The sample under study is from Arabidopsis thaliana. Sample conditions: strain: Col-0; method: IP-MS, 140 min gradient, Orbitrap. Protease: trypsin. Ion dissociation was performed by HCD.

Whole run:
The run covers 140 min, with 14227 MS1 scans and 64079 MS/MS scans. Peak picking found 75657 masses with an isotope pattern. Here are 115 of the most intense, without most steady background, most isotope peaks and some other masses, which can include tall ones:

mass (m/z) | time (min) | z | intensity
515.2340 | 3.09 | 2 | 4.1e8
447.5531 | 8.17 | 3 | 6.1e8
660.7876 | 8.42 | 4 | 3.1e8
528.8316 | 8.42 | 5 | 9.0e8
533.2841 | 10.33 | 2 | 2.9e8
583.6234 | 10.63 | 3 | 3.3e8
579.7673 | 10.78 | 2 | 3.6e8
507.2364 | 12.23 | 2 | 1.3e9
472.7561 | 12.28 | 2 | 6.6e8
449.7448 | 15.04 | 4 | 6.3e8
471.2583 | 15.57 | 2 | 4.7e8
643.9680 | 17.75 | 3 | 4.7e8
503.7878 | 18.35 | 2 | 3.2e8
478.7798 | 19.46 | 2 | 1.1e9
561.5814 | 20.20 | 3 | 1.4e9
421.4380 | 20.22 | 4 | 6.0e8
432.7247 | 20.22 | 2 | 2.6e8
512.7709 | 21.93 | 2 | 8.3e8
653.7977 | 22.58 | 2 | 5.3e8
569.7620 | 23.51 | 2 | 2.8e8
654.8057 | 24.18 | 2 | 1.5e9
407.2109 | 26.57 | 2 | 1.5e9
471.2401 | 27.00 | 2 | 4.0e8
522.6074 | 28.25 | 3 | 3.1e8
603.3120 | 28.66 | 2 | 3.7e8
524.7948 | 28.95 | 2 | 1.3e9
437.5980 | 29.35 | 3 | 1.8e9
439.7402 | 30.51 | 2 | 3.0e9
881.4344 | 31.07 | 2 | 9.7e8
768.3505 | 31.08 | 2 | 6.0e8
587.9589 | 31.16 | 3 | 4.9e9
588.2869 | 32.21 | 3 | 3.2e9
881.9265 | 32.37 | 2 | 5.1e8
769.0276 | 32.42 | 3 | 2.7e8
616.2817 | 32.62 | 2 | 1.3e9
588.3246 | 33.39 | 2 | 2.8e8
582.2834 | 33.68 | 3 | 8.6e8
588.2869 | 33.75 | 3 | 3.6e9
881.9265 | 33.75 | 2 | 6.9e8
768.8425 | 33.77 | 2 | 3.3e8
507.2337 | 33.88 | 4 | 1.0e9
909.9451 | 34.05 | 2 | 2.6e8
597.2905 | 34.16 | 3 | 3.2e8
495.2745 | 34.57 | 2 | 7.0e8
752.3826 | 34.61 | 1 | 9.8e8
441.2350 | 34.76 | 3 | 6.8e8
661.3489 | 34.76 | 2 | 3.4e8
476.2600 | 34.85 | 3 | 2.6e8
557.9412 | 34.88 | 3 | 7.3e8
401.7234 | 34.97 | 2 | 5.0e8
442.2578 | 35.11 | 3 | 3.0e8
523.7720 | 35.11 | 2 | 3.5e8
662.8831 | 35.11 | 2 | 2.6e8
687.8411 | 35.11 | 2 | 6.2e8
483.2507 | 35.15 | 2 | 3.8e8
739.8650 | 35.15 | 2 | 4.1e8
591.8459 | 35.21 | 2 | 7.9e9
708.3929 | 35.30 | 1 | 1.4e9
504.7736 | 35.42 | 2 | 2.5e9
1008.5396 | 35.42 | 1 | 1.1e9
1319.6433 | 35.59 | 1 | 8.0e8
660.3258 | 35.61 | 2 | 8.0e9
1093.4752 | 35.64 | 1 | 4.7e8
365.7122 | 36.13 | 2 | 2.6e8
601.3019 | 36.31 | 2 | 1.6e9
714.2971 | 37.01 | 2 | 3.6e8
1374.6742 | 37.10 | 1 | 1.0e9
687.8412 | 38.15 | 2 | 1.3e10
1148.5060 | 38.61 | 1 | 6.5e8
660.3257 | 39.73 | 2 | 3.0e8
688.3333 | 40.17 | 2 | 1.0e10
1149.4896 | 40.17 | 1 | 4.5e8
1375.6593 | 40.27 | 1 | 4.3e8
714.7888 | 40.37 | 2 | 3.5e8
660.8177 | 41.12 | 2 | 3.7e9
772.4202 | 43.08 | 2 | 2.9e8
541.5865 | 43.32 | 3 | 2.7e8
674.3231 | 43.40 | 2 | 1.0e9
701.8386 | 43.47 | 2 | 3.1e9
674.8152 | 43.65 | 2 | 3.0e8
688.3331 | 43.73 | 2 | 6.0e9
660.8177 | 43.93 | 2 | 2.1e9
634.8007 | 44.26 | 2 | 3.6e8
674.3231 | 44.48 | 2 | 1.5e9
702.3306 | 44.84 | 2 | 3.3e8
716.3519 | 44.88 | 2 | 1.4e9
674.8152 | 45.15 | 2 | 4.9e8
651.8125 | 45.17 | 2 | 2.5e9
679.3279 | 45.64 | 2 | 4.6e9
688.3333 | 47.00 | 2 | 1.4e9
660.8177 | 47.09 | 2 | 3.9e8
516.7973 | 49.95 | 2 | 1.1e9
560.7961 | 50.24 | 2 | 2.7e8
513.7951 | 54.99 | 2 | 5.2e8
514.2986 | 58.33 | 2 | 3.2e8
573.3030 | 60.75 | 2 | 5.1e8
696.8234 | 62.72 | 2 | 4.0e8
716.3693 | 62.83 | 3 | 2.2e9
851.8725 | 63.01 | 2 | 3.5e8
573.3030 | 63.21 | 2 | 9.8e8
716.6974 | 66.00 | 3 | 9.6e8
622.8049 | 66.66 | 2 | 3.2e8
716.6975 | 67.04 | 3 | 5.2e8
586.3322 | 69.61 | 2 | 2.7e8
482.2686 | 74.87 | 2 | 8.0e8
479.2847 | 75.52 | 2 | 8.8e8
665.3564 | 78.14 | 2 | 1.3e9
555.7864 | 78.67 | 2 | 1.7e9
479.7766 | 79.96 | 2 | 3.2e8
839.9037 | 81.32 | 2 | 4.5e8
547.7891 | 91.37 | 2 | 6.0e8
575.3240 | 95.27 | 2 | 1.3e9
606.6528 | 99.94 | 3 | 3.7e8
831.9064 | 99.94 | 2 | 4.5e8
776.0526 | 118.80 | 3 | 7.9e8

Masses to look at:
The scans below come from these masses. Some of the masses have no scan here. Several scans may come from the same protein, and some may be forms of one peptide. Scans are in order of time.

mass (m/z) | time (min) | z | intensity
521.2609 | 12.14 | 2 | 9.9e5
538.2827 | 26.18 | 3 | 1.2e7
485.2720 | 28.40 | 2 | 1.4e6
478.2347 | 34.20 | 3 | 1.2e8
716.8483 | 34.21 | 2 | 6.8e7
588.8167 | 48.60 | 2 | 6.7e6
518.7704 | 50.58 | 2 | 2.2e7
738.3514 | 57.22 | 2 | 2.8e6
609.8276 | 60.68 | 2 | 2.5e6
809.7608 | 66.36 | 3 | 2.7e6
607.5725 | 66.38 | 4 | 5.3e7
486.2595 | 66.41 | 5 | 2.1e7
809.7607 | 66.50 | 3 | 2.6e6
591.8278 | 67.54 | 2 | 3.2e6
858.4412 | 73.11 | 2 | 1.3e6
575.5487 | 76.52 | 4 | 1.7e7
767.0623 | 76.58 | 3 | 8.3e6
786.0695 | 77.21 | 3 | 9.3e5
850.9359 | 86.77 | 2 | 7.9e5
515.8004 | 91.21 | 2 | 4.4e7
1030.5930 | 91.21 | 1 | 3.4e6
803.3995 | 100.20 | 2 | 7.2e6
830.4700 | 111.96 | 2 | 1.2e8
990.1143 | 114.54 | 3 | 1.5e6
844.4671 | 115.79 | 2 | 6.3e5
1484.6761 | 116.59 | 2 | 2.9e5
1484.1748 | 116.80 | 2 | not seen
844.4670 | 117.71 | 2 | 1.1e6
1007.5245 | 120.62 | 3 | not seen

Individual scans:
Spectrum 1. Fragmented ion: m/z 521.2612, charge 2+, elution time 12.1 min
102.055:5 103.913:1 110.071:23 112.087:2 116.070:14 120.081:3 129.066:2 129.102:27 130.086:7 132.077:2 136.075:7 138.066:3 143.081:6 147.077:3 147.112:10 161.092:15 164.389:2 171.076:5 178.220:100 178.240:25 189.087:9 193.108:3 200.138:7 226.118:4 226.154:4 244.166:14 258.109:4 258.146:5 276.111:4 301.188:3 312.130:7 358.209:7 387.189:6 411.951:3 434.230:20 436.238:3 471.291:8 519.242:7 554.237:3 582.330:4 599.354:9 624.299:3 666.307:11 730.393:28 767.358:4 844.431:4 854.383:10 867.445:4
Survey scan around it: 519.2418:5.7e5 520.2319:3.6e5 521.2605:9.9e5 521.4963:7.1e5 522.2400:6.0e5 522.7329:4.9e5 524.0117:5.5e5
Potential peptides:
  SSHMQLGGPK	99%
Peak assignments:
* 110.071 = imm H
* 129.102 = y1-H2O
* 130.086 = y1-NH3
* 147.077 = a2
* 147.112 = y1
* 226.154 = y2-H2O
* 244.166 = y2
* 301.188 = y3
* 312.130 = b3
* 358.209 = y4
* 434.230 = y8 2+
* 471.291 = y5
* 582.330 = y6-NH3
* 599.354 = y6
* 666.307 = b6-H2O
* 730.393 = y7
* 867.445 = y8

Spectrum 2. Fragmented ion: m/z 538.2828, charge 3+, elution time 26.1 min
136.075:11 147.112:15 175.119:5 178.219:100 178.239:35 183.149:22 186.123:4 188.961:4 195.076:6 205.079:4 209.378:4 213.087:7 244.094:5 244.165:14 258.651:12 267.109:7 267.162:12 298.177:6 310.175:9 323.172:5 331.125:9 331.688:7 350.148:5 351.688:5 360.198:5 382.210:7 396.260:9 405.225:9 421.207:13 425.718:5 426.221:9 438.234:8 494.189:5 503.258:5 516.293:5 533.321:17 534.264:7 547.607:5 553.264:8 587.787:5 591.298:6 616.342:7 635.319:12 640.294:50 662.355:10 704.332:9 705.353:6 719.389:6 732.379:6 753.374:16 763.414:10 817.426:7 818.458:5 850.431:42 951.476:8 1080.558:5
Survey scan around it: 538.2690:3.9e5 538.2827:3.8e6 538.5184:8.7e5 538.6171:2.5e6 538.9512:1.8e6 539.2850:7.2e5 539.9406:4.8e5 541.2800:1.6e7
Potential peptides:
  KGPLHETPISDQYK	99%
Peak assignments:
* 136.075 = imm Y
* 147.112 = y1
* 186.123 = b2
* 244.094 = internal DQ
* 258.651 = b5-NH3 2+
* 267.109 = internal HE
* 267.162 = b5 2+
* 298.177 = internal PIS
* 310.175 = y2
* 323.172 = b6-NH3 2+
* 331.125 = internal SDQ
* 331.688 = b6 2+
* 382.210 = b7 2+
* 396.260 = b4
* 405.225 = internal GPLH
* 421.207 = y3-NH3
* 425.718 = y7 2+
* 438.234 = y3
* 494.189 = internal SDQY
* 516.293 = b5-NH3
* 533.321 = b5
* 553.264 = y4
* 640.294 = y5
* 662.355 = b6
* 705.353 = y12-H2O 2+
* 753.374 = y6
* 763.414 = b7
* 850.431 = y7
* 951.476 = y8

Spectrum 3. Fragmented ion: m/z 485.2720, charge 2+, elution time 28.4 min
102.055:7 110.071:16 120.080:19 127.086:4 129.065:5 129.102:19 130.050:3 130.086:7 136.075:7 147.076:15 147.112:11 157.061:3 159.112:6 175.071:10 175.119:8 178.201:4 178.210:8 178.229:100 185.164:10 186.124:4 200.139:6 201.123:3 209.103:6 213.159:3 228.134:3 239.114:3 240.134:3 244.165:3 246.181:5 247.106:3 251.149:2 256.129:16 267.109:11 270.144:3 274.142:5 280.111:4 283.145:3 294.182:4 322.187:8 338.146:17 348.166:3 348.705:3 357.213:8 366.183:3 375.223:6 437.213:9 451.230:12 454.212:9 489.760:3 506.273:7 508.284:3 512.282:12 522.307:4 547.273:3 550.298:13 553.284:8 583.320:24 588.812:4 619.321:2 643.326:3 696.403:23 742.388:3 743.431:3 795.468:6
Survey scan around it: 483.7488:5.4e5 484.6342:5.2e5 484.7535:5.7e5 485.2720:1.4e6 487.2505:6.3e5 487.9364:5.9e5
Potential peptides:
  SSVIAHEVK	99%
Peak assignments:
* 102.055 = imm E
* 110.071 = imm H
* 129.102 = y1-H2O
* 130.086 = y1-NH3
* 147.076 = a2
* 147.112 = y1
* 157.061 = b2-H2O
* 175.071 = b2
* 246.181 = y2
* 256.129 = b3-H2O
* 274.142 = b3
* 322.187 = internal IAH
* 338.146 = internal AHE
* 348.705 = y6 2+
* 357.213 = y3-H2O
* 375.223 = y3
* 437.213 = internal AHEV
* 451.230 = internal IAHE
* 512.282 = y4
* 583.320 = y5
* 696.403 = y6
* 795.468 = y7

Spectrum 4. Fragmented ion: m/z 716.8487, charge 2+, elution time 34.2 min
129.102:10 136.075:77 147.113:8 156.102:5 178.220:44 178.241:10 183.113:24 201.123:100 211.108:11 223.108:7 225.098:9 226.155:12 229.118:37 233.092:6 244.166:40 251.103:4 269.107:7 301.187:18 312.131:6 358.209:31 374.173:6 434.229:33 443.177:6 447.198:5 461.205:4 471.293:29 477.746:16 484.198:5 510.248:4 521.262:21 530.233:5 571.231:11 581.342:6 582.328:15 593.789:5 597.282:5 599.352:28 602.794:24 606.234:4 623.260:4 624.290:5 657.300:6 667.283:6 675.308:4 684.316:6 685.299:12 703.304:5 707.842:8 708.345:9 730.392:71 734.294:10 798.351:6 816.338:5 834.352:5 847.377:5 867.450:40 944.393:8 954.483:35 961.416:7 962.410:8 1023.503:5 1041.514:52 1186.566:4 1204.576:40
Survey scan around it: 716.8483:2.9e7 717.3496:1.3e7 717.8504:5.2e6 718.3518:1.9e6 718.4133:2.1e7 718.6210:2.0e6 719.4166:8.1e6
Against scan 1, this peptide measures about 391.17 Da heavier. Recurring here: that scan's y2, y3, y4, y5, y6, y7, y8 and y8 2+. Shifted by that mass: that scan's b3 to 703.304 (b6 here).
Potential peptides:
  EVYSSHMQLGGPK	99%
Peak assignments:
* 129.102 = y1-H2O
* 136.075 = imm Y
* 147.113 = y1
* 201.123 = a2
* 211.108 = b2-H2O
* 223.108 = internal YS-CO
* 225.098 = internal SH
* 226.155 = y2-H2O
* 229.118 = b2
* 233.092 = internal YS-H2O
* 244.166 = y2
* 251.103 = internal YS
* 269.107 = internal HM
* 301.187 = y3
* 312.131 = internal SSH
* 358.209 = y4
* 374.173 = b3-H2O
* 434.229 = y8 2+
* 461.205 = b4-H2O
* 471.293 = y5
* 477.746 = y9 2+
* 484.198 = internal SHMQ
* 510.248 = internal HMQL
* 521.262 = y10 2+
* 582.328 = y6-NH3
* 593.789 = y11-H2O 2+
* 599.352 = y6
* 602.794 = y11 2+
* 675.308 = a6
* 685.299 = b6-H2O
* 703.304 = b6
* 707.842 = prec-H2O 2+
* 708.345 = prec-H2O 2+ isotope
* 730.392 = y7
* 816.338 = b7-H2O
* 834.352 = b7
* 867.450 = y8
* 944.393 = b8-H2O
* 954.483 = y9
* 962.410 = b8
* 1023.503 = y10-H2O
* 1041.514 = y10
* 1186.566 = y11-H2O
* 1204.576 = y11

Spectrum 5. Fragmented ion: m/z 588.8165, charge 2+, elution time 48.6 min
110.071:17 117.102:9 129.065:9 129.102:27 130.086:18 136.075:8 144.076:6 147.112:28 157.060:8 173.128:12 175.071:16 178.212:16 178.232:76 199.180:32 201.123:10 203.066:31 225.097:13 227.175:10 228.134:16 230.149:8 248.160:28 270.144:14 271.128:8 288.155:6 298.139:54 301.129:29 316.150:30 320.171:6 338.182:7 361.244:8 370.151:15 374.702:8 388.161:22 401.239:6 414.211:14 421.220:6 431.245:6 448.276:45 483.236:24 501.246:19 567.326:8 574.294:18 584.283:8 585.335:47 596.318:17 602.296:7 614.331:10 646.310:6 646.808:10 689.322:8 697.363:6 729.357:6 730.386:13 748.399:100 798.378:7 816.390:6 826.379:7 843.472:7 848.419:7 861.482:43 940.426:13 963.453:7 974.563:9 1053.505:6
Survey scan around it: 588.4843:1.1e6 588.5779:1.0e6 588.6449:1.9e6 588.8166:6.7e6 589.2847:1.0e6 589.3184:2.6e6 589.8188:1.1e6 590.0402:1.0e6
Potential peptides:
  N(+0.98)SLIYHSITK	99%
Peak assignments:
* 110.071 = imm H
* 129.102 = y1-H2O
* 130.086 = y1-NH3
* 136.075 = imm Y
* 147.112 = y1
* 173.128 = internal SL-CO
* 175.071 = a2
* 199.180 = internal LI-CO
* 201.123 = internal SL
* 203.066 = b2
* 225.097 = internal HS
* 227.175 = internal LI
* 230.149 = y2-H2O
* 248.160 = y2
* 288.155 = a3
* 298.139 = b3-H2O
* 301.129 = internal YH
* 316.150 = b3
* 320.171 = internal HSI-H2O
* 338.182 = internal HSI
* 361.244 = y3
* 370.151 = internal YHS-H2O
* 374.702 = y6 2+
* 388.161 = internal YHS
* 414.211 = internal IYH
* 431.245 = y7 2+
* 448.276 = y4
* 501.246 = internal IYHS
* 567.326 = y5-H2O
* 585.335 = y5
* 729.357 = b6
* 730.386 = y6-H2O
* 748.399 = y6
* 798.378 = b7-H2O
* 816.390 = b7
* 843.472 = y7-H2O
* 861.482 = y7
* 974.563 = y8

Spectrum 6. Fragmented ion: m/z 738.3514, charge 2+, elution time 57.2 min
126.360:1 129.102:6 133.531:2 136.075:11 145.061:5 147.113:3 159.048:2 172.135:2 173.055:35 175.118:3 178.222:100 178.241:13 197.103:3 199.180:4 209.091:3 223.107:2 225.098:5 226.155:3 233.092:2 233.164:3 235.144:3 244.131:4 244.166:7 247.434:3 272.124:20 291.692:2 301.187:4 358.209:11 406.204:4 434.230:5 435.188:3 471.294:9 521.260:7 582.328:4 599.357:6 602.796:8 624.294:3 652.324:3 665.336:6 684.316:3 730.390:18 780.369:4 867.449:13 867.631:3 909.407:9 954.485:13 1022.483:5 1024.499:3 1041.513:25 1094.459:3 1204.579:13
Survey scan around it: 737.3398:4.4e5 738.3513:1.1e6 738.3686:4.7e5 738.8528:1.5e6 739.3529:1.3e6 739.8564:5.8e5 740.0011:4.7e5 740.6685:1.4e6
Relative to scan 4, the neutral mass is about 43.01 Da heavier. Shared peaks include scan 4's y7, y8, y8 2+, y9, y10, y10 2+, y11 and y11 2+. Moved by the same mass: that scan's b2 to 272.124.
Potential peptides:
  (+43.01)-EVYSSHMQLGGPK	90%
Peak assignments:
* 129.102 = y1-H2O
* 136.075 = imm Y
* 145.061 = a1
* 147.113 = y1
* 173.055 = b1
* 197.103 = internal SH-CO
* 225.098 = internal SH
* 226.155 = y2-H2O
* 244.131 = a2
* 244.166 = y2
* 272.124 = b2
* 301.187 = y3
* 358.209 = y4
* 434.230 = y8 2+
* 435.188 = b3
* 471.294 = y5
* 521.260 = y10 2+
* 582.328 = y6-NH3
* 599.357 = y6
* 602.796 = y11 2+
* 652.324 = y12 2+
* 730.390 = y7
* 867.449 = y8
* 954.485 = y9
* 1024.499 = y10-NH3
* 1041.513 = y10
* 1204.579 = y11

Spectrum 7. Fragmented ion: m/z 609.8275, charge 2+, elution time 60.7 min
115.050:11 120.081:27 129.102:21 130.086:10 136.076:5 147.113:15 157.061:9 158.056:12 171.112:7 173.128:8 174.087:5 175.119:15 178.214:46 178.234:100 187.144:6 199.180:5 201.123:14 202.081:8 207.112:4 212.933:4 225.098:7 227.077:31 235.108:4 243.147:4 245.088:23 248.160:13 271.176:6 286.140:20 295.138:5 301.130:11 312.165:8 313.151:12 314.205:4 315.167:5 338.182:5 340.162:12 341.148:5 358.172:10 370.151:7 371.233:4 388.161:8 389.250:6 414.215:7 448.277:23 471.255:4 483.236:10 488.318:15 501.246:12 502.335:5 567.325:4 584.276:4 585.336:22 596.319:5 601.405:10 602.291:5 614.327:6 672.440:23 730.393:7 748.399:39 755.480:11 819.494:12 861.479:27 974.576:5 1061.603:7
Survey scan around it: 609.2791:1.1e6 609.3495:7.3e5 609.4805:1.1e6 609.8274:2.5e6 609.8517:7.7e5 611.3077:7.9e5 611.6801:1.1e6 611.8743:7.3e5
Compared with scan 5, this peptide measures about 42.02 Da heavier. The peaks in common include that scan's y1, y2, y4, y5, y6, y7 and y8. Shifted by that mass: scan 5's b2 to 245.088, b3 to 358.172.
Potential peptides:
  (+43.01)-NSLIYHSITK	90%
Peak assignments:
* 129.102 = y1-H2O
* 130.086 = y1-NH3
* 136.076 = imm Y
* 147.113 = y1
* 158.056 = b1
* 227.077 = b2-H2O
* 245.088 = b2
* 248.160 = y2
* 314.205 = internal SLI
* 338.182 = internal HSI
* 340.162 = b3-H2O
* 341.148 = b3-NH3
* 358.172 = b3
* 370.151 = internal YHS-H2O
* 388.161 = internal YHS
* 414.215 = internal IYH
* 448.277 = y4
* 471.255 = b4
* 501.246 = internal IYHS
* 567.325 = y5-H2O
* 585.336 = y5
* 730.393 = y6-H2O
* 748.399 = y6
* 861.479 = y7
* 974.576 = y8
* 1061.603 = y9

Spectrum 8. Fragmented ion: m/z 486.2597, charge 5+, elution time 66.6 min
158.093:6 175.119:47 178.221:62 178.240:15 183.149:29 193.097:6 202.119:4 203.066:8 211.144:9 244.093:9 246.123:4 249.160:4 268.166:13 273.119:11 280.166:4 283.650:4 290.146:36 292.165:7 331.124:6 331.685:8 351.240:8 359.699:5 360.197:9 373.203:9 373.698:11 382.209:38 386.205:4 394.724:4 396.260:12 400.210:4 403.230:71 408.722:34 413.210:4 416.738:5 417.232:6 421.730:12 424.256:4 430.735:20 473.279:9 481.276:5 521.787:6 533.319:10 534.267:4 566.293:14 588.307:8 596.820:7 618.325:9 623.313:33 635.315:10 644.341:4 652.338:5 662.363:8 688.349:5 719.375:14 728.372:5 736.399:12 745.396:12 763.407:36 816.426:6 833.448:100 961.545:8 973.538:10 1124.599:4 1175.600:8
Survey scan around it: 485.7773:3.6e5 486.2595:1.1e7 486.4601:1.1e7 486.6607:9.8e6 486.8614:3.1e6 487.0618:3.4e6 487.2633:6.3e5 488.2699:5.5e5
Relative to scan 2, this peptide measures about 814.44 Da heavier. Recurring here: that scan's b4, b5, b6, b6 2+, b7 and b7 2+. Moved by the same mass: that scan's y1 to 961.545 (y8 here), y2 to 1124.599 (y9 here).
Potential peptides:
  KGPLHETPISDQYKPLGYLDR	99%
Peak assignments:
* 158.093 = y1-NH3
* 175.119 = y1
* 183.149 = internal PL-CO
* 202.119 = y3 2+
* 203.066 = internal SD
* 211.144 = internal PL
* 244.093 = internal DQ
* 268.166 = internal GPL
* 273.119 = y2-NH3
* 283.650 = y4 2+
* 290.146 = y2
* 292.165 = internal YK
* 331.124 = internal SDQ
* 331.685 = b6 2+
* 359.699 = y6-H2O 2+
* 373.203 = b7-H2O 2+
* 373.698 = b7-NH3 2+
* 382.209 = b7 2+
* 386.205 = y3-NH3
* 396.260 = b4
* 403.230 = y3
* 417.232 = y7 2+
* 421.730 = b8-H2O 2+
* 430.735 = b8 2+
* 481.276 = y8 2+
* 521.787 = b10-H2O 2+
* 533.319 = b5
* 566.293 = y4
* 588.307 = b11 2+
* 618.325 = y10-NH3 2+
* 623.313 = y5
* 652.338 = b12 2+
* 662.363 = b6
* 719.375 = y6-NH3
* 736.399 = y6
* 745.396 = b7-H2O
* 763.407 = b7
* 816.426 = y7-NH3
* 833.448 = y7
* 961.545 = y8
* 973.538 = b9
* 1124.599 = y9
* 1175.600 = b11

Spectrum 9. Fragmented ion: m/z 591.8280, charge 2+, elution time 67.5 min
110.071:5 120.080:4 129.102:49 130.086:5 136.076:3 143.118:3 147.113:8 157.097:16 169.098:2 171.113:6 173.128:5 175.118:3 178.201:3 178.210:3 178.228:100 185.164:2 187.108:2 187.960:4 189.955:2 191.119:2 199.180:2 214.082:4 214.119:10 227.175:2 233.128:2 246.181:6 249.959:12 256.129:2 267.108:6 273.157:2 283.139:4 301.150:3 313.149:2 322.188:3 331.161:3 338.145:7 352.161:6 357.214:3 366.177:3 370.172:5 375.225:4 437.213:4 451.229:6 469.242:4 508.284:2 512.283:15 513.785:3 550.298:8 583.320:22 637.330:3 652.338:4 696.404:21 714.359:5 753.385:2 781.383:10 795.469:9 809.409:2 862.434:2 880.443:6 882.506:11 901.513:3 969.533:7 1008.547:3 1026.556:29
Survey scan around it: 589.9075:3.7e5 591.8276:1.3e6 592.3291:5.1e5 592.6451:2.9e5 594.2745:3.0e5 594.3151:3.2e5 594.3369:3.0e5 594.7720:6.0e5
Against scan 3, the neutral mass is about 213.11 Da heavier. The peaks in common include that scan's y1, y2, y3, y4, y5, y6 and y7.
Potential peptides:
  (+43.01)-IGSSVIAHEVK	85%
Peak assignments:
* 110.071 = imm H
* 129.102 = a1
* 130.086 = y1-NH3
* 147.113 = y1
* 157.097 = b1
* 169.098 = internal SV-H2O
* 187.108 = internal SV
* 214.119 = b2
* 246.181 = y2
* 267.108 = internal HE
* 273.157 = a3
* 283.139 = b3-H2O
* 301.150 = b3
* 322.188 = internal IAH
* 331.161 = internal GSSV
* 338.145 = internal AHE
* 357.214 = y3-H2O
* 366.177 = internal HEV
* 370.172 = b4-H2O
* 375.225 = y3
* 437.213 = internal AHEV
* 451.229 = internal IAHE
* 469.242 = b9 2+
* 512.283 = y4
* 513.785 = y10 2+
* 583.320 = y5
* 696.404 = y6
* 795.469 = y7
* 882.506 = y8
* 969.533 = y9
* 1008.547 = y10-H2O
* 1026.556 = y10

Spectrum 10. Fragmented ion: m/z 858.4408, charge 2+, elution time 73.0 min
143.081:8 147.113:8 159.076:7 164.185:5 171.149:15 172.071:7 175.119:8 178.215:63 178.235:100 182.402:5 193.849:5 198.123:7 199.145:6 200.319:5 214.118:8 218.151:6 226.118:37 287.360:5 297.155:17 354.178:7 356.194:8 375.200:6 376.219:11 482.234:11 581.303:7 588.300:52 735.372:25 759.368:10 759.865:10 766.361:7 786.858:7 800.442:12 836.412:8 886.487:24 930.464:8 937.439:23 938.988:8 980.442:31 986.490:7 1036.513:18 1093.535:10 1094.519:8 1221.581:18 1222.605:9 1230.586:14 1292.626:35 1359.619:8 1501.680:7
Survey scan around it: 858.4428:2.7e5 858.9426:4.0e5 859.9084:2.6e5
Potential peptides:
  VVPQAGQVW(+15.99)FPDSAAK	90%
Peak assignments:
* 147.113 = y1
* 171.149 = a2
* 199.145 = b2
* 218.151 = y2
* 297.155 = internal PQA
* 354.178 = internal PQAG
* 356.194 = internal AGQV
* 376.219 = y4
* 482.234 = internal PQAGQ
* 581.303 = internal PQAGQV
* 588.300 = y6
* 735.372 = y7
* 759.368 = y14 2+
* 759.865 = y14 2+ isotope
* 937.439 = y8
* 1036.513 = y9
* 1221.581 = y11
* 1292.626 = y12

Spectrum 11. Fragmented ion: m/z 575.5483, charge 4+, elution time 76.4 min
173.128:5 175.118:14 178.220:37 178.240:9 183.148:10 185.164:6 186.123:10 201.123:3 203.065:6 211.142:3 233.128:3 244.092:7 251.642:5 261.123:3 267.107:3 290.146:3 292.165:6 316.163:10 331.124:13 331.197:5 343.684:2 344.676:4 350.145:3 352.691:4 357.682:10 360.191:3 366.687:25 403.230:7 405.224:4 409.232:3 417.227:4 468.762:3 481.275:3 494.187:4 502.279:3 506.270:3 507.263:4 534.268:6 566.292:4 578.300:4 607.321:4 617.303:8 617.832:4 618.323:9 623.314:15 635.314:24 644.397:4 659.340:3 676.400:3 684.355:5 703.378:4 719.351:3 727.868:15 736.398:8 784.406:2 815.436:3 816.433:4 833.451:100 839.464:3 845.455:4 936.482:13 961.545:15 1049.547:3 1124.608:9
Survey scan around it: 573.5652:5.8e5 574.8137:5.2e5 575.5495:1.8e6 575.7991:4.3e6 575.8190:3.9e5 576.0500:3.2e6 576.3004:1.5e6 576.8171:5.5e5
Compared with scan 8, the neutral mass is about 128.10 Da lighter. Shared peaks include that scan's y4, y5, y6, y7, y7 2+, y8, y8 2+ and y9. Shifted by that mass, divided by the ion's charge: that scan's b5 to 405.224 (b4 here), b6 to 534.268 (b5 here), b7 to 635.314 (b6 here), b8 2+ to 366.687 (b7 2+ here), b9 to 845.455 (b8 here).
Potential peptides:
  GPLHETPISDQYKPLGYLDR	99%
Peak assignments:
* 173.128 = internal IS-CO
* 175.118 = y1
* 183.148 = internal PL-CO
* 201.123 = internal IS
* 203.065 = internal SD
* 211.142 = internal PL
* 244.092 = internal DQ
* 267.107 = internal HE
* 290.146 = y2
* 292.165 = internal YK
* 331.124 = internal SDQ
* 357.682 = b7-H2O 2+
* 360.191 = y6-NH3 2+
* 366.687 = b7 2+
* 403.230 = y3
* 405.224 = b4
* 417.227 = y7 2+
* 481.275 = y8 2+
* 494.187 = internal SDQY
* 506.270 = a5
* 534.268 = b5
* 566.292 = y4
* 607.321 = a6
* 617.303 = b6-H2O
* 617.832 = y10-H2O 2+
* 618.323 = y10-NH3 2+
* 623.314 = y5
* 635.314 = b6
* 659.340 = internal PLGYLD
* 684.355 = y11 2+
* 719.351 = y12-NH3 2+
* 727.868 = y12 2+
* 736.398 = y6
* 784.406 = y13 2+
* 815.436 = y7-H2O
* 833.451 = y7
* 845.455 = b8
* 961.545 = y8
* 1124.608 = y9

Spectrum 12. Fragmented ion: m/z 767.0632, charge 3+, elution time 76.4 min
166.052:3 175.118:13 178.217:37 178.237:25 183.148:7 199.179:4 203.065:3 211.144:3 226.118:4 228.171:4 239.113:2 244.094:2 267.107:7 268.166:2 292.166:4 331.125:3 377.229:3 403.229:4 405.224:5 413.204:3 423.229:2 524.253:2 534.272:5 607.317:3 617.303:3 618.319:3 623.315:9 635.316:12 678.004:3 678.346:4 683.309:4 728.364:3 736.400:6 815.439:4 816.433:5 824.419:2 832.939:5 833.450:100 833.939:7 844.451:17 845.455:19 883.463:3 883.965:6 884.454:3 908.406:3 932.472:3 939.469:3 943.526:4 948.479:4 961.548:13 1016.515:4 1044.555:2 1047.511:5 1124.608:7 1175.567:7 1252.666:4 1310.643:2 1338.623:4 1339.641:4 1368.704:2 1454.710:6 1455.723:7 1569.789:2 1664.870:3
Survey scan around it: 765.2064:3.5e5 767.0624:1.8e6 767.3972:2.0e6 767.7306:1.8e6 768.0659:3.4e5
Same neutral mass as scan 11, in a different charge state and at about the same time. The peaks in common include that scan's b8, y1, y3, y5, y6, y7, y8 and y9.
Potential peptides:
  GPLHETPISDQYKPLGYLDR	99%
Peak assignments:
* 175.118 = y1
* 183.148 = internal PL-CO
* 203.065 = internal SD
* 211.144 = internal PL
* 239.113 = internal HE-CO
* 244.094 = internal DQ
* 267.107 = internal HE
* 268.166 = b3
* 292.166 = internal YK
* 331.125 = internal SDQ
* 377.229 = a4
* 403.229 = y3
* 405.224 = b4
* 413.204 = internal PISD
* 423.229 = b8 2+
* 524.253 = b10 2+
* 534.272 = b5
* 607.317 = a6
* 617.303 = b6-H2O
* 618.319 = y10-NH3 2+
* 623.315 = y5
* 635.316 = b6
* 736.400 = y6
* 815.439 = y7-H2O
* 816.433 = y7-NH3
* 824.419 = y14-NH3 2+
* 832.939 = y14 2+
* 833.450 = y7
* 845.455 = b8
* 883.463 = y15 2+
* 932.472 = b9
* 939.469 = y16-NH3 2+
* 943.526 = y8-H2O
* 961.548 = y8
* 1016.515 = y17 2+
* 1047.511 = b10
* 1124.608 = y9
* 1175.567 = b11
* 1252.666 = y10
* 1310.643 = a12
* 1338.623 = b12
* 1454.710 = y12
* 1455.723 = y12 isotope
* 1664.870 = y14

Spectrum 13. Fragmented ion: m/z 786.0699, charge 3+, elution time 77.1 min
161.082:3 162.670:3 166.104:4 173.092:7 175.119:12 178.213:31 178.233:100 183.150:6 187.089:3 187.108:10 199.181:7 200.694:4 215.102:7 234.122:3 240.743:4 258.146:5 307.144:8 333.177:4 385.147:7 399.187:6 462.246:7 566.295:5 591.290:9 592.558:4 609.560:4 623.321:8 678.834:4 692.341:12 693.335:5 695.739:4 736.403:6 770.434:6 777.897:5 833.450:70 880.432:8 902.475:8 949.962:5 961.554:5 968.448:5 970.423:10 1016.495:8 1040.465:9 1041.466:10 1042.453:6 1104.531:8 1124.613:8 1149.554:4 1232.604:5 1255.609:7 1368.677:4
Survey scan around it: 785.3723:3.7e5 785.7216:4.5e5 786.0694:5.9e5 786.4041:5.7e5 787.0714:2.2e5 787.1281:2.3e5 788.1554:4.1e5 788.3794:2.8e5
Against scan 12, the neutral mass is about 57.02 Da heavier. Recurring here: scan 12's y1, y5, y6, y7, y8, y9 and y17 2+. Shifted by that mass: scan 12's b4 to 462.246, b5 to 591.290, b6 to 692.341, b8 to 902.475, b10 to 1104.531.
Potential peptides:
  (+57.02)-GPLHETPISDQYKPLGYLDR	55%
  GPLH(+57.02)ETPISDQYKPLGYLDR	15%
Peak assignments (best match):
* 175.119 = y1
* 462.246 = b4
* 566.295 = y4
* 591.290 = b5
* 623.321 = y5
* 692.341 = b6
* 736.403 = y6
* 833.450 = y7
* 902.475 = b8
* 961.554 = y8
* 1016.495 = y17 2+
* 1104.531 = b10
* 1124.613 = y9
* 1232.604 = b11

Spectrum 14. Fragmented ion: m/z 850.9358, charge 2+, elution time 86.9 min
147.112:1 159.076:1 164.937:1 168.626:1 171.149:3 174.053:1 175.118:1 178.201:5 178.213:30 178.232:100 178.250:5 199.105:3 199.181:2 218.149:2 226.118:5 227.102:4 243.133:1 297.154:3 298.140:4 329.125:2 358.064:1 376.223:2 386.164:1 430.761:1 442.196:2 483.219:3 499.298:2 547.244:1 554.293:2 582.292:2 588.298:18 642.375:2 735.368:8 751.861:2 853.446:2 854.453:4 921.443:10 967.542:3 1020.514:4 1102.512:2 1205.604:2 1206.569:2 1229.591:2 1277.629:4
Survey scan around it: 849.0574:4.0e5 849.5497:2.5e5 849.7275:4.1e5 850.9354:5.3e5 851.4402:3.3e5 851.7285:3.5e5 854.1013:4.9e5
Against scan 10, this peptide measures about 15.01 Da lighter. Shared peaks include that scan's y1, y2, y4, y6 and y7. Moved by the same mass, divided by the ion's charge: scan 10's y11 to 1206.569, y12 to 1277.629, y14 2+ to 751.861.
Potential peptides:
  VVPQAGQ(+0.98)VWFPDSAAK	95%
Peak assignments:
* 147.112 = y1
* 171.149 = a2
* 218.149 = y2
* 297.154 = internal PQA
* 376.223 = y4
* 386.164 = internal QAGQ(+0.98)
* 483.219 = internal PQAGQ(+0.98)
* 588.298 = y6
* 735.368 = y7
* 751.861 = y14 2+
* 921.443 = y8
* 1020.514 = y9
* 1206.569 = y11
* 1277.629 = y12

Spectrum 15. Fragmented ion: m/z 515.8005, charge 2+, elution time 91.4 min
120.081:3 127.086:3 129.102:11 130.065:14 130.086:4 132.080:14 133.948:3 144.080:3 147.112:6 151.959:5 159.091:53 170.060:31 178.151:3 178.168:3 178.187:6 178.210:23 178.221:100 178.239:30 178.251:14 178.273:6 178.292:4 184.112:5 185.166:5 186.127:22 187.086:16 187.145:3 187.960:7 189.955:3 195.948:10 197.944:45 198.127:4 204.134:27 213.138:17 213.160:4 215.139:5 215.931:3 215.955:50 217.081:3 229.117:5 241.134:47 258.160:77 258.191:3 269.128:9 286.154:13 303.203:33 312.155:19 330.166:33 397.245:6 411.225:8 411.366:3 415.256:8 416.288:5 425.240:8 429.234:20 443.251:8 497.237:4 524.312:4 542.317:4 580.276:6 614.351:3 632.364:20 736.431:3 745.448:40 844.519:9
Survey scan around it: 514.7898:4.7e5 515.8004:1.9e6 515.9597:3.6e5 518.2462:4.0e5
Potential peptides:
  WVIDTIVGK	99%
Peak assignments:
* 129.102 = y1-H2O
* 130.086 = y1-NH3
* 147.112 = y1
* 159.091 = imm W
* 204.134 = y2
* 258.160 = a2
* 286.154 = b2
* 303.203 = y3
* 312.155 = internal IDT-H2O
* 330.166 = internal IDT
* 416.288 = y4
* 429.234 = internal VIDT
* 443.251 = internal IDTI
* 614.351 = y6-H2O
* 632.364 = y6
* 745.448 = y7
* 844.519 = y8

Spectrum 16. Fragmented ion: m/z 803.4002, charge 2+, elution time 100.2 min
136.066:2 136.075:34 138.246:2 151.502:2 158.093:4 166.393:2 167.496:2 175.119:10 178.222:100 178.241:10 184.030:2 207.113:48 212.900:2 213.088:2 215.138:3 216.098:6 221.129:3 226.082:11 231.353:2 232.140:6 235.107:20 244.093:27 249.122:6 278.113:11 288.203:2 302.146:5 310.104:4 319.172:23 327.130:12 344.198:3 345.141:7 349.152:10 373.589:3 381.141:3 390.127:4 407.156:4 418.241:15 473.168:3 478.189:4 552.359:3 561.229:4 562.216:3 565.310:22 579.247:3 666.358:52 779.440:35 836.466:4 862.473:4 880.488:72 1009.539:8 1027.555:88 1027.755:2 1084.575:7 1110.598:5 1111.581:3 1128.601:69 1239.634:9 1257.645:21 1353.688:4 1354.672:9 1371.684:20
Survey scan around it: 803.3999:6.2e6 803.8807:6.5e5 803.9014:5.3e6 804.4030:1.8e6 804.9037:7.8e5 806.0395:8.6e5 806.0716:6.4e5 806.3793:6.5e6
Potential peptides:
  AYNETFTLTFVSGR	99%
Peak assignments:
* 136.075 = imm Y
* 158.093 = y1-NH3
* 175.119 = y1
* 207.113 = a2
* 215.138 = internal TL
* 216.098 = internal NE-CO
* 221.129 = internal TF-CO
* 226.082 = internal NE-H2O
* 232.140 = y2
* 235.107 = b2
* 244.093 = internal NE
* 249.122 = internal TF
* 278.113 = internal YN
* 302.146 = y3-NH3
* 319.172 = y3
* 327.130 = internal NET-H2O
* 345.141 = internal NET
* 349.152 = b3
* 407.156 = internal YNE
* 418.241 = y4
* 478.189 = b4
* 561.229 = b5-H2O
* 562.216 = b5-NH3
* 565.310 = y5
* 579.247 = b5
* 666.358 = y6
* 779.440 = y7
* 862.473 = y8-H2O
* 880.488 = y8
* 1009.539 = y9-H2O
* 1027.555 = y9
* 1110.598 = y10-H2O
* 1111.581 = y10-NH3
* 1128.601 = y10
* 1239.634 = y11-H2O
* 1257.645 = y11
* 1353.688 = y12-H2O
* 1354.672 = y12-NH3
* 1371.684 = y12

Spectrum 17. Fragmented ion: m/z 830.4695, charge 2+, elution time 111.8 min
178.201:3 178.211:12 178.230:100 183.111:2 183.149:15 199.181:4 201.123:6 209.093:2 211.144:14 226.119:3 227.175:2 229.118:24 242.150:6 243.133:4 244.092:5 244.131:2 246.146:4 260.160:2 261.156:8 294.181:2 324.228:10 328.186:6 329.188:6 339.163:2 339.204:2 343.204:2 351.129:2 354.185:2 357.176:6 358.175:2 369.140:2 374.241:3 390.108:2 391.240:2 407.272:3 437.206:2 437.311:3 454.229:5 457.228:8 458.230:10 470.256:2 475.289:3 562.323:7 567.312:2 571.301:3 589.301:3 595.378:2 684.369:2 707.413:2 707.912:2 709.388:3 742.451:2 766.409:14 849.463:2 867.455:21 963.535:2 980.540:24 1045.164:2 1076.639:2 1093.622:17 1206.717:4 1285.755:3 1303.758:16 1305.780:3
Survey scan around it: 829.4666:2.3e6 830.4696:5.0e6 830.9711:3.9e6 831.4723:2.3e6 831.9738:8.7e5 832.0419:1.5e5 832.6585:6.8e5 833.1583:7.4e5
Potential peptides:
  LDQPIILTGFSTLNK	99%
Peak assignments:
* 183.149 = internal PI-CO
* 199.181 = internal II-CO
* 201.123 = a2
* 211.144 = internal PI
* 226.119 = internal QP
* 227.175 = internal II
* 229.118 = b2
* 244.092 = internal DQ
* 244.131 = y2-NH3
* 261.156 = y2
* 324.228 = internal PII
* 339.163 = b3-H2O
* 339.204 = internal QPI
* 357.176 = b3
* 374.241 = y3
* 437.206 = b4-NH3
* 437.311 = internal PIIL
* 454.229 = b4
* 475.289 = y4
* 562.323 = y5
* 567.312 = b5
* 595.378 = internal PIILTG
* 707.413 = y13-H2O 2+
* 707.912 = y13-H2O 2+ isotope
* 709.388 = y6
* 766.409 = y7
* 867.455 = y8
* 980.540 = y9
* 1093.622 = y10
* 1206.717 = y11
* 1285.755 = y12-H2O
* 1303.758 = y12

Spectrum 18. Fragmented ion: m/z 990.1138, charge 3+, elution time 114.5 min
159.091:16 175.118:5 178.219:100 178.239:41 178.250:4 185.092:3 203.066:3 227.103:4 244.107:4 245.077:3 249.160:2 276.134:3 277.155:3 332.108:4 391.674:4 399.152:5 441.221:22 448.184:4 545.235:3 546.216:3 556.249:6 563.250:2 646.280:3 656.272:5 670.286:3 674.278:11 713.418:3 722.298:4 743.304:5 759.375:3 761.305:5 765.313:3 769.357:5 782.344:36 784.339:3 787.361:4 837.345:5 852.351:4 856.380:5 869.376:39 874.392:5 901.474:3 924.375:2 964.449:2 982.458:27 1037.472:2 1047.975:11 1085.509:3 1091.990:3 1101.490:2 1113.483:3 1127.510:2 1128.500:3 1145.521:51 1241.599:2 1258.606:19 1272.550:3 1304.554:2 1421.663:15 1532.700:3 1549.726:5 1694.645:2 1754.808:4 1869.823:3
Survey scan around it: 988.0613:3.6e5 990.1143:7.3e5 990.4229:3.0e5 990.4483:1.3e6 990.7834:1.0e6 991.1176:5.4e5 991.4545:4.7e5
Potential peptides:
  VGWSDEISPEN(+0.98)GFQYIYLSPEDHER	95%
Peak assignments:
* 159.091 = imm W
* 175.118 = y1
* 185.092 = internal SP
* 203.066 = internal SD
* 227.103 = internal PE
* 244.107 = internal GW
* 245.077 = internal DE
* 249.160 = internal YI-CO
* 276.134 = internal FQ
* 277.155 = internal YI
* 332.108 = internal SDE
* 391.674 = y6 2+
* 399.152 = internal PEN(+0.98)G
* 441.221 = y3
* 448.184 = internal N(+0.98)GFQ
* 545.235 = b5
* 546.216 = internal PEN(+0.98)GF
* 556.249 = y4
* 646.280 = a6
* 656.272 = b6-H2O
* 674.278 = b6
* 765.313 = y6-NH3
* 769.357 = b7-H2O
* 782.344 = y6
* 787.361 = b7
* 852.351 = y7-NH3
* 856.380 = b8-H2O
* 869.376 = y7
* 874.392 = b8
* 964.449 = y8-H2O
* 982.458 = y8
* 1047.975 = y17 2+
* 1127.510 = y9-H2O
* 1128.500 = y9-NH3
* 1145.521 = y9
* 1258.606 = y10
* 1421.663 = y11
* 1532.700 = y12-NH3
* 1549.726 = y12

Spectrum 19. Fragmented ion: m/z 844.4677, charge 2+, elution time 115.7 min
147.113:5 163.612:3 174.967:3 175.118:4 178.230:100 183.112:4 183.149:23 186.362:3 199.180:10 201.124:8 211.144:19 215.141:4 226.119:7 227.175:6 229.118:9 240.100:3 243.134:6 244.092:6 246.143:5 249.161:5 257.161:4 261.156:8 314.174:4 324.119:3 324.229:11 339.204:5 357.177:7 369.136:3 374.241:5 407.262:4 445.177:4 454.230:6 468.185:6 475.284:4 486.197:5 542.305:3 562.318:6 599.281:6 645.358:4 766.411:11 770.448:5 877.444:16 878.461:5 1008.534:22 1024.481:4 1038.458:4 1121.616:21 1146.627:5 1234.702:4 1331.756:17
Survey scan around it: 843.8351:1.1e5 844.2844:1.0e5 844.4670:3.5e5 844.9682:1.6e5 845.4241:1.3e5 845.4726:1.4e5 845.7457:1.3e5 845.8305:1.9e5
Compared with scan 17, the neutral mass is about 28.00 Da heavier. Shared peaks include that scan's b2, b3, b4, y2, y3, y4, y5 and y7. Shifted by that mass: that scan's y9 to 1008.534, y10 to 1121.616, y11 to 1234.702, y12 to 1331.756.
Potential peptides:
  LDQPIILT(+27.99)GFSTLNK	90%
Peak assignments:
* 147.113 = y1
* 201.124 = a2
* 229.118 = b2
* 261.156 = y2
* 324.229 = internal PII
* 339.204 = internal QPI
* 357.177 = b3
* 374.241 = y3
* 454.230 = b4
* 475.284 = y4
* 562.318 = y5
* 766.411 = y7
* 877.444 = y8-H2O
* 1008.534 = y9
* 1121.616 = y10
* 1234.702 = y11
* 1331.756 = y12

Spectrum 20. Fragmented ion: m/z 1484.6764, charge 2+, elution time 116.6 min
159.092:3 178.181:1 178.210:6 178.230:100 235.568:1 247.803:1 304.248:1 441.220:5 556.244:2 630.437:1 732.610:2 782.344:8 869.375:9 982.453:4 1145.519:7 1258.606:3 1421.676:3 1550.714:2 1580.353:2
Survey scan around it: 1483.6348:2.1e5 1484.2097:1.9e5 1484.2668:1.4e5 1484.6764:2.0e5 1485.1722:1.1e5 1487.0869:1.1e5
Potential peptides:
  VGWSDEISPENGFQYIYLSPEDHER as its M+1 isotope	85%
Peak assignments:
* 159.092 = imm W
* 441.220 = y3
* 556.244 = y4
* 782.344 = y6
* 869.375 = y7
* 982.453 = y8
* 1145.519 = y9
* 1258.606 = y10
* 1421.676 = y11

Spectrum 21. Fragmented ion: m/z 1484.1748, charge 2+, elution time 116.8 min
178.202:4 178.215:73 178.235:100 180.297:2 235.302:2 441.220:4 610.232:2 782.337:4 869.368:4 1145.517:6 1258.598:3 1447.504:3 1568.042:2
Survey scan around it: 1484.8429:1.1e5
Relative to scan 18, this peptide measures about 0.98 Da lighter. Shared peaks include that scan's y3, y6, y7, y9 and y10.
Potential peptides:
  VGWSDEISPENGFQYIYLSPEDHER	60%
Peak assignments:
* 441.220 = y3
* 782.337 = y6
* 869.368 = y7
* 1145.517 = y9
* 1258.598 = y10

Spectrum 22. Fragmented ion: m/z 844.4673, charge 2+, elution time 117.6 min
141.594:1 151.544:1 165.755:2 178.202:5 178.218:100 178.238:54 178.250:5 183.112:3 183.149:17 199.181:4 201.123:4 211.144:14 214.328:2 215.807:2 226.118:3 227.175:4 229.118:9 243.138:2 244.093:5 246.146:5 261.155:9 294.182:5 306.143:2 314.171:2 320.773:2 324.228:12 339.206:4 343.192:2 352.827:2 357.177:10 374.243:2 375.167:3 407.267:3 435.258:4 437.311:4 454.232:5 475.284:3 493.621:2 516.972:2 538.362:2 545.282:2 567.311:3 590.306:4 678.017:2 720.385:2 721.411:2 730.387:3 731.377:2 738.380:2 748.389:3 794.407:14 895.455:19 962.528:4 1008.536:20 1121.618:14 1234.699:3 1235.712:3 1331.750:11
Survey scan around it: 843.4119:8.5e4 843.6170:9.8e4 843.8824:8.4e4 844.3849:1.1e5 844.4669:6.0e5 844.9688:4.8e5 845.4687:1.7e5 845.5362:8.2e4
The same precursor as scan 19, but 2 min later. A modification may sit on another residue here, which would move the fragments between the two sites. Shared peaks include scan 19's b4, y2, y3, y4, y9, y10, y11 and y12.
Potential peptides:
  LDQPIILTGFS(+27.99)TLNK	85%
Peak assignments:
* 201.123 = a2
* 229.118 = b2
* 261.155 = y2
* 306.143 = internal TGF
* 324.228 = internal PII
* 357.177 = b3
* 374.243 = y3
* 437.311 = internal PIIL
* 454.232 = b4
* 475.284 = y4
* 538.362 = internal PIILT
* 567.311 = b5
* 590.306 = y5
* 721.411 = y13-H2O 2+
* 794.407 = y7
* 895.455 = y8
* 1008.536 = y9
* 1121.618 = y10
* 1234.699 = y11
* 1235.712 = y11 isotope
* 1331.750 = y12

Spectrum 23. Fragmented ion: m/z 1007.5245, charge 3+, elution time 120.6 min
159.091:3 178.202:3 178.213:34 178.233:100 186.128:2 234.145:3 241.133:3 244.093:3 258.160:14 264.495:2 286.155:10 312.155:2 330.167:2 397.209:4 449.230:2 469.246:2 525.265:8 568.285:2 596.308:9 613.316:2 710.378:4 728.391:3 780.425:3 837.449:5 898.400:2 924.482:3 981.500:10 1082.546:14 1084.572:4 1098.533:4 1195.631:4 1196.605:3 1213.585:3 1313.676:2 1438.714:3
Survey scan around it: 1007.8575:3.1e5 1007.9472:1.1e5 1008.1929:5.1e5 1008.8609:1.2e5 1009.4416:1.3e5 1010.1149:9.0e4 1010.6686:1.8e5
Potential peptides:
  WVIDTIVGKEDGIGVENLTGSGAIAGAYSK	90%
Peak assignments:
* 159.091 = imm W
* 234.145 = y2
* 258.160 = a2
* 286.155 = b2
* 312.155 = internal IDT-H2O
* 330.167 = internal IDT
* 397.209 = y3
* 525.265 = y5
* 596.308 = y6
* 710.378 = b6-H2O
* 728.391 = b6
* 780.425 = y8
* 837.449 = y9
* 924.482 = y10
* 981.500 = y11
* 1082.546 = y12
* 1195.631 = y13
* 1313.676 = b12
* 1438.714 = y15

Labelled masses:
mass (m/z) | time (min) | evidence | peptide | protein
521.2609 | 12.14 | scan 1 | SSHMQLGGPK | ACC1 (or a close relative)
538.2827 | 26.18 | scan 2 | KGPLHETPISDQYK | ACC1
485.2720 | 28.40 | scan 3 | SSVIAHEVK | ACC1 (or a close relative)
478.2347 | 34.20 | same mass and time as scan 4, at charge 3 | EVYSSHMQLGGPK | ACC1 (or a close relative)
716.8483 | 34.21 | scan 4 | EVYSSHMQLGGPK | ACC1 (or a close relative)
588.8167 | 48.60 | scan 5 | N(+0.98)SLIYHSITK | ACC1 (or a close relative)
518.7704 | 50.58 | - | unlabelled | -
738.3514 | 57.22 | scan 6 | (+43.01)-EVYSSHMQLGGPK | ACC1 (or a close relative)
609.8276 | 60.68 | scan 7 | (+43.01)-NSLIYHSITK | ACC1 (or a close relative)
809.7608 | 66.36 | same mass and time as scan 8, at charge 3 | KGPLHETPISDQYKPLGYLDR | ACC1
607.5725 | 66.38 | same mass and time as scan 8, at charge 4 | KGPLHETPISDQYKPLGYLDR | ACC1
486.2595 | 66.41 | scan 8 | KGPLHETPISDQYKPLGYLDR | ACC1
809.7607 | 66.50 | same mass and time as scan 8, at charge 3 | KGPLHETPISDQYKPLGYLDR | ACC1
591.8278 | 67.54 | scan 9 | (+43.01)-IGSSVIAHEVK | ACC1 (or a close relative)
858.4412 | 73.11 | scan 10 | VVPQAGQVW(+15.99)FPDSAAK | ACC1 (or a close relative)
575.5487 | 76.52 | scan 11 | GPLHETPISDQYKPLGYLDR | ACC1
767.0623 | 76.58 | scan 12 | GPLHETPISDQYKPLGYLDR | ACC1
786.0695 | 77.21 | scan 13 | (+57.02)-GPLHETPISDQYKPLGYLDR (uncertain) | ACC1, if the peptide is right
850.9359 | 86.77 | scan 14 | VVPQAGQ(+0.98)VWFPDSAAK | ACC1 (or a close relative)
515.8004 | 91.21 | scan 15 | WVIDTIVGK | ACC1 (or a close relative)
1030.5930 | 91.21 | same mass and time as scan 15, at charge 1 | WVIDTIVGK | ACC1 (or a close relative)
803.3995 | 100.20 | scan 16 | AYNETFTLTFVSGR | ACC1 (or a close relative)
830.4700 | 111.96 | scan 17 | LDQPIILTGFSTLNK | ACC1 (or a close relative)
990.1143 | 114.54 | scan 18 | VGWSDEISPEN(+0.98)GFQYIYLSPEDHER | ACC1
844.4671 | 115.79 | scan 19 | LDQPIILT(+27.99)GFSTLNK | ACC1 (or a close relative)
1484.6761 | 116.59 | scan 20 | VGWSDEISPENGFQYIYLSPEDHER as its M+1 isotope | ACC1
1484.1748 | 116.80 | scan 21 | VGWSDEISPENGFQYIYLSPEDHER (uncertain) | ACC1, if the peptide is right
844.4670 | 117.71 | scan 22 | LDQPIILTGFS(+27.99)TLNK | ACC1 (or a close relative)
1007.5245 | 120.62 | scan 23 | WVIDTIVGKEDGIGVENLTGSGAIAGAYSK | ACC1

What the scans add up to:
- Scans 1, 2, 3, 4, 5, 6, 7, 8, 9, 10, 11, 12, 14, 15, 16, 17, 18, 19, 20, 22 and 23: 14 peptides of Acetyl-CoA carboxylase 1 (ACC1, Q38970). These scans cover residues 1471-1501, 1654-1689, 1697-1740, 1759-1773, 1778-1790 and 1924-1939 of its 2254 residues. 9 of the peptides could also come from a close relative. Scans 13 and 21 may belong here too.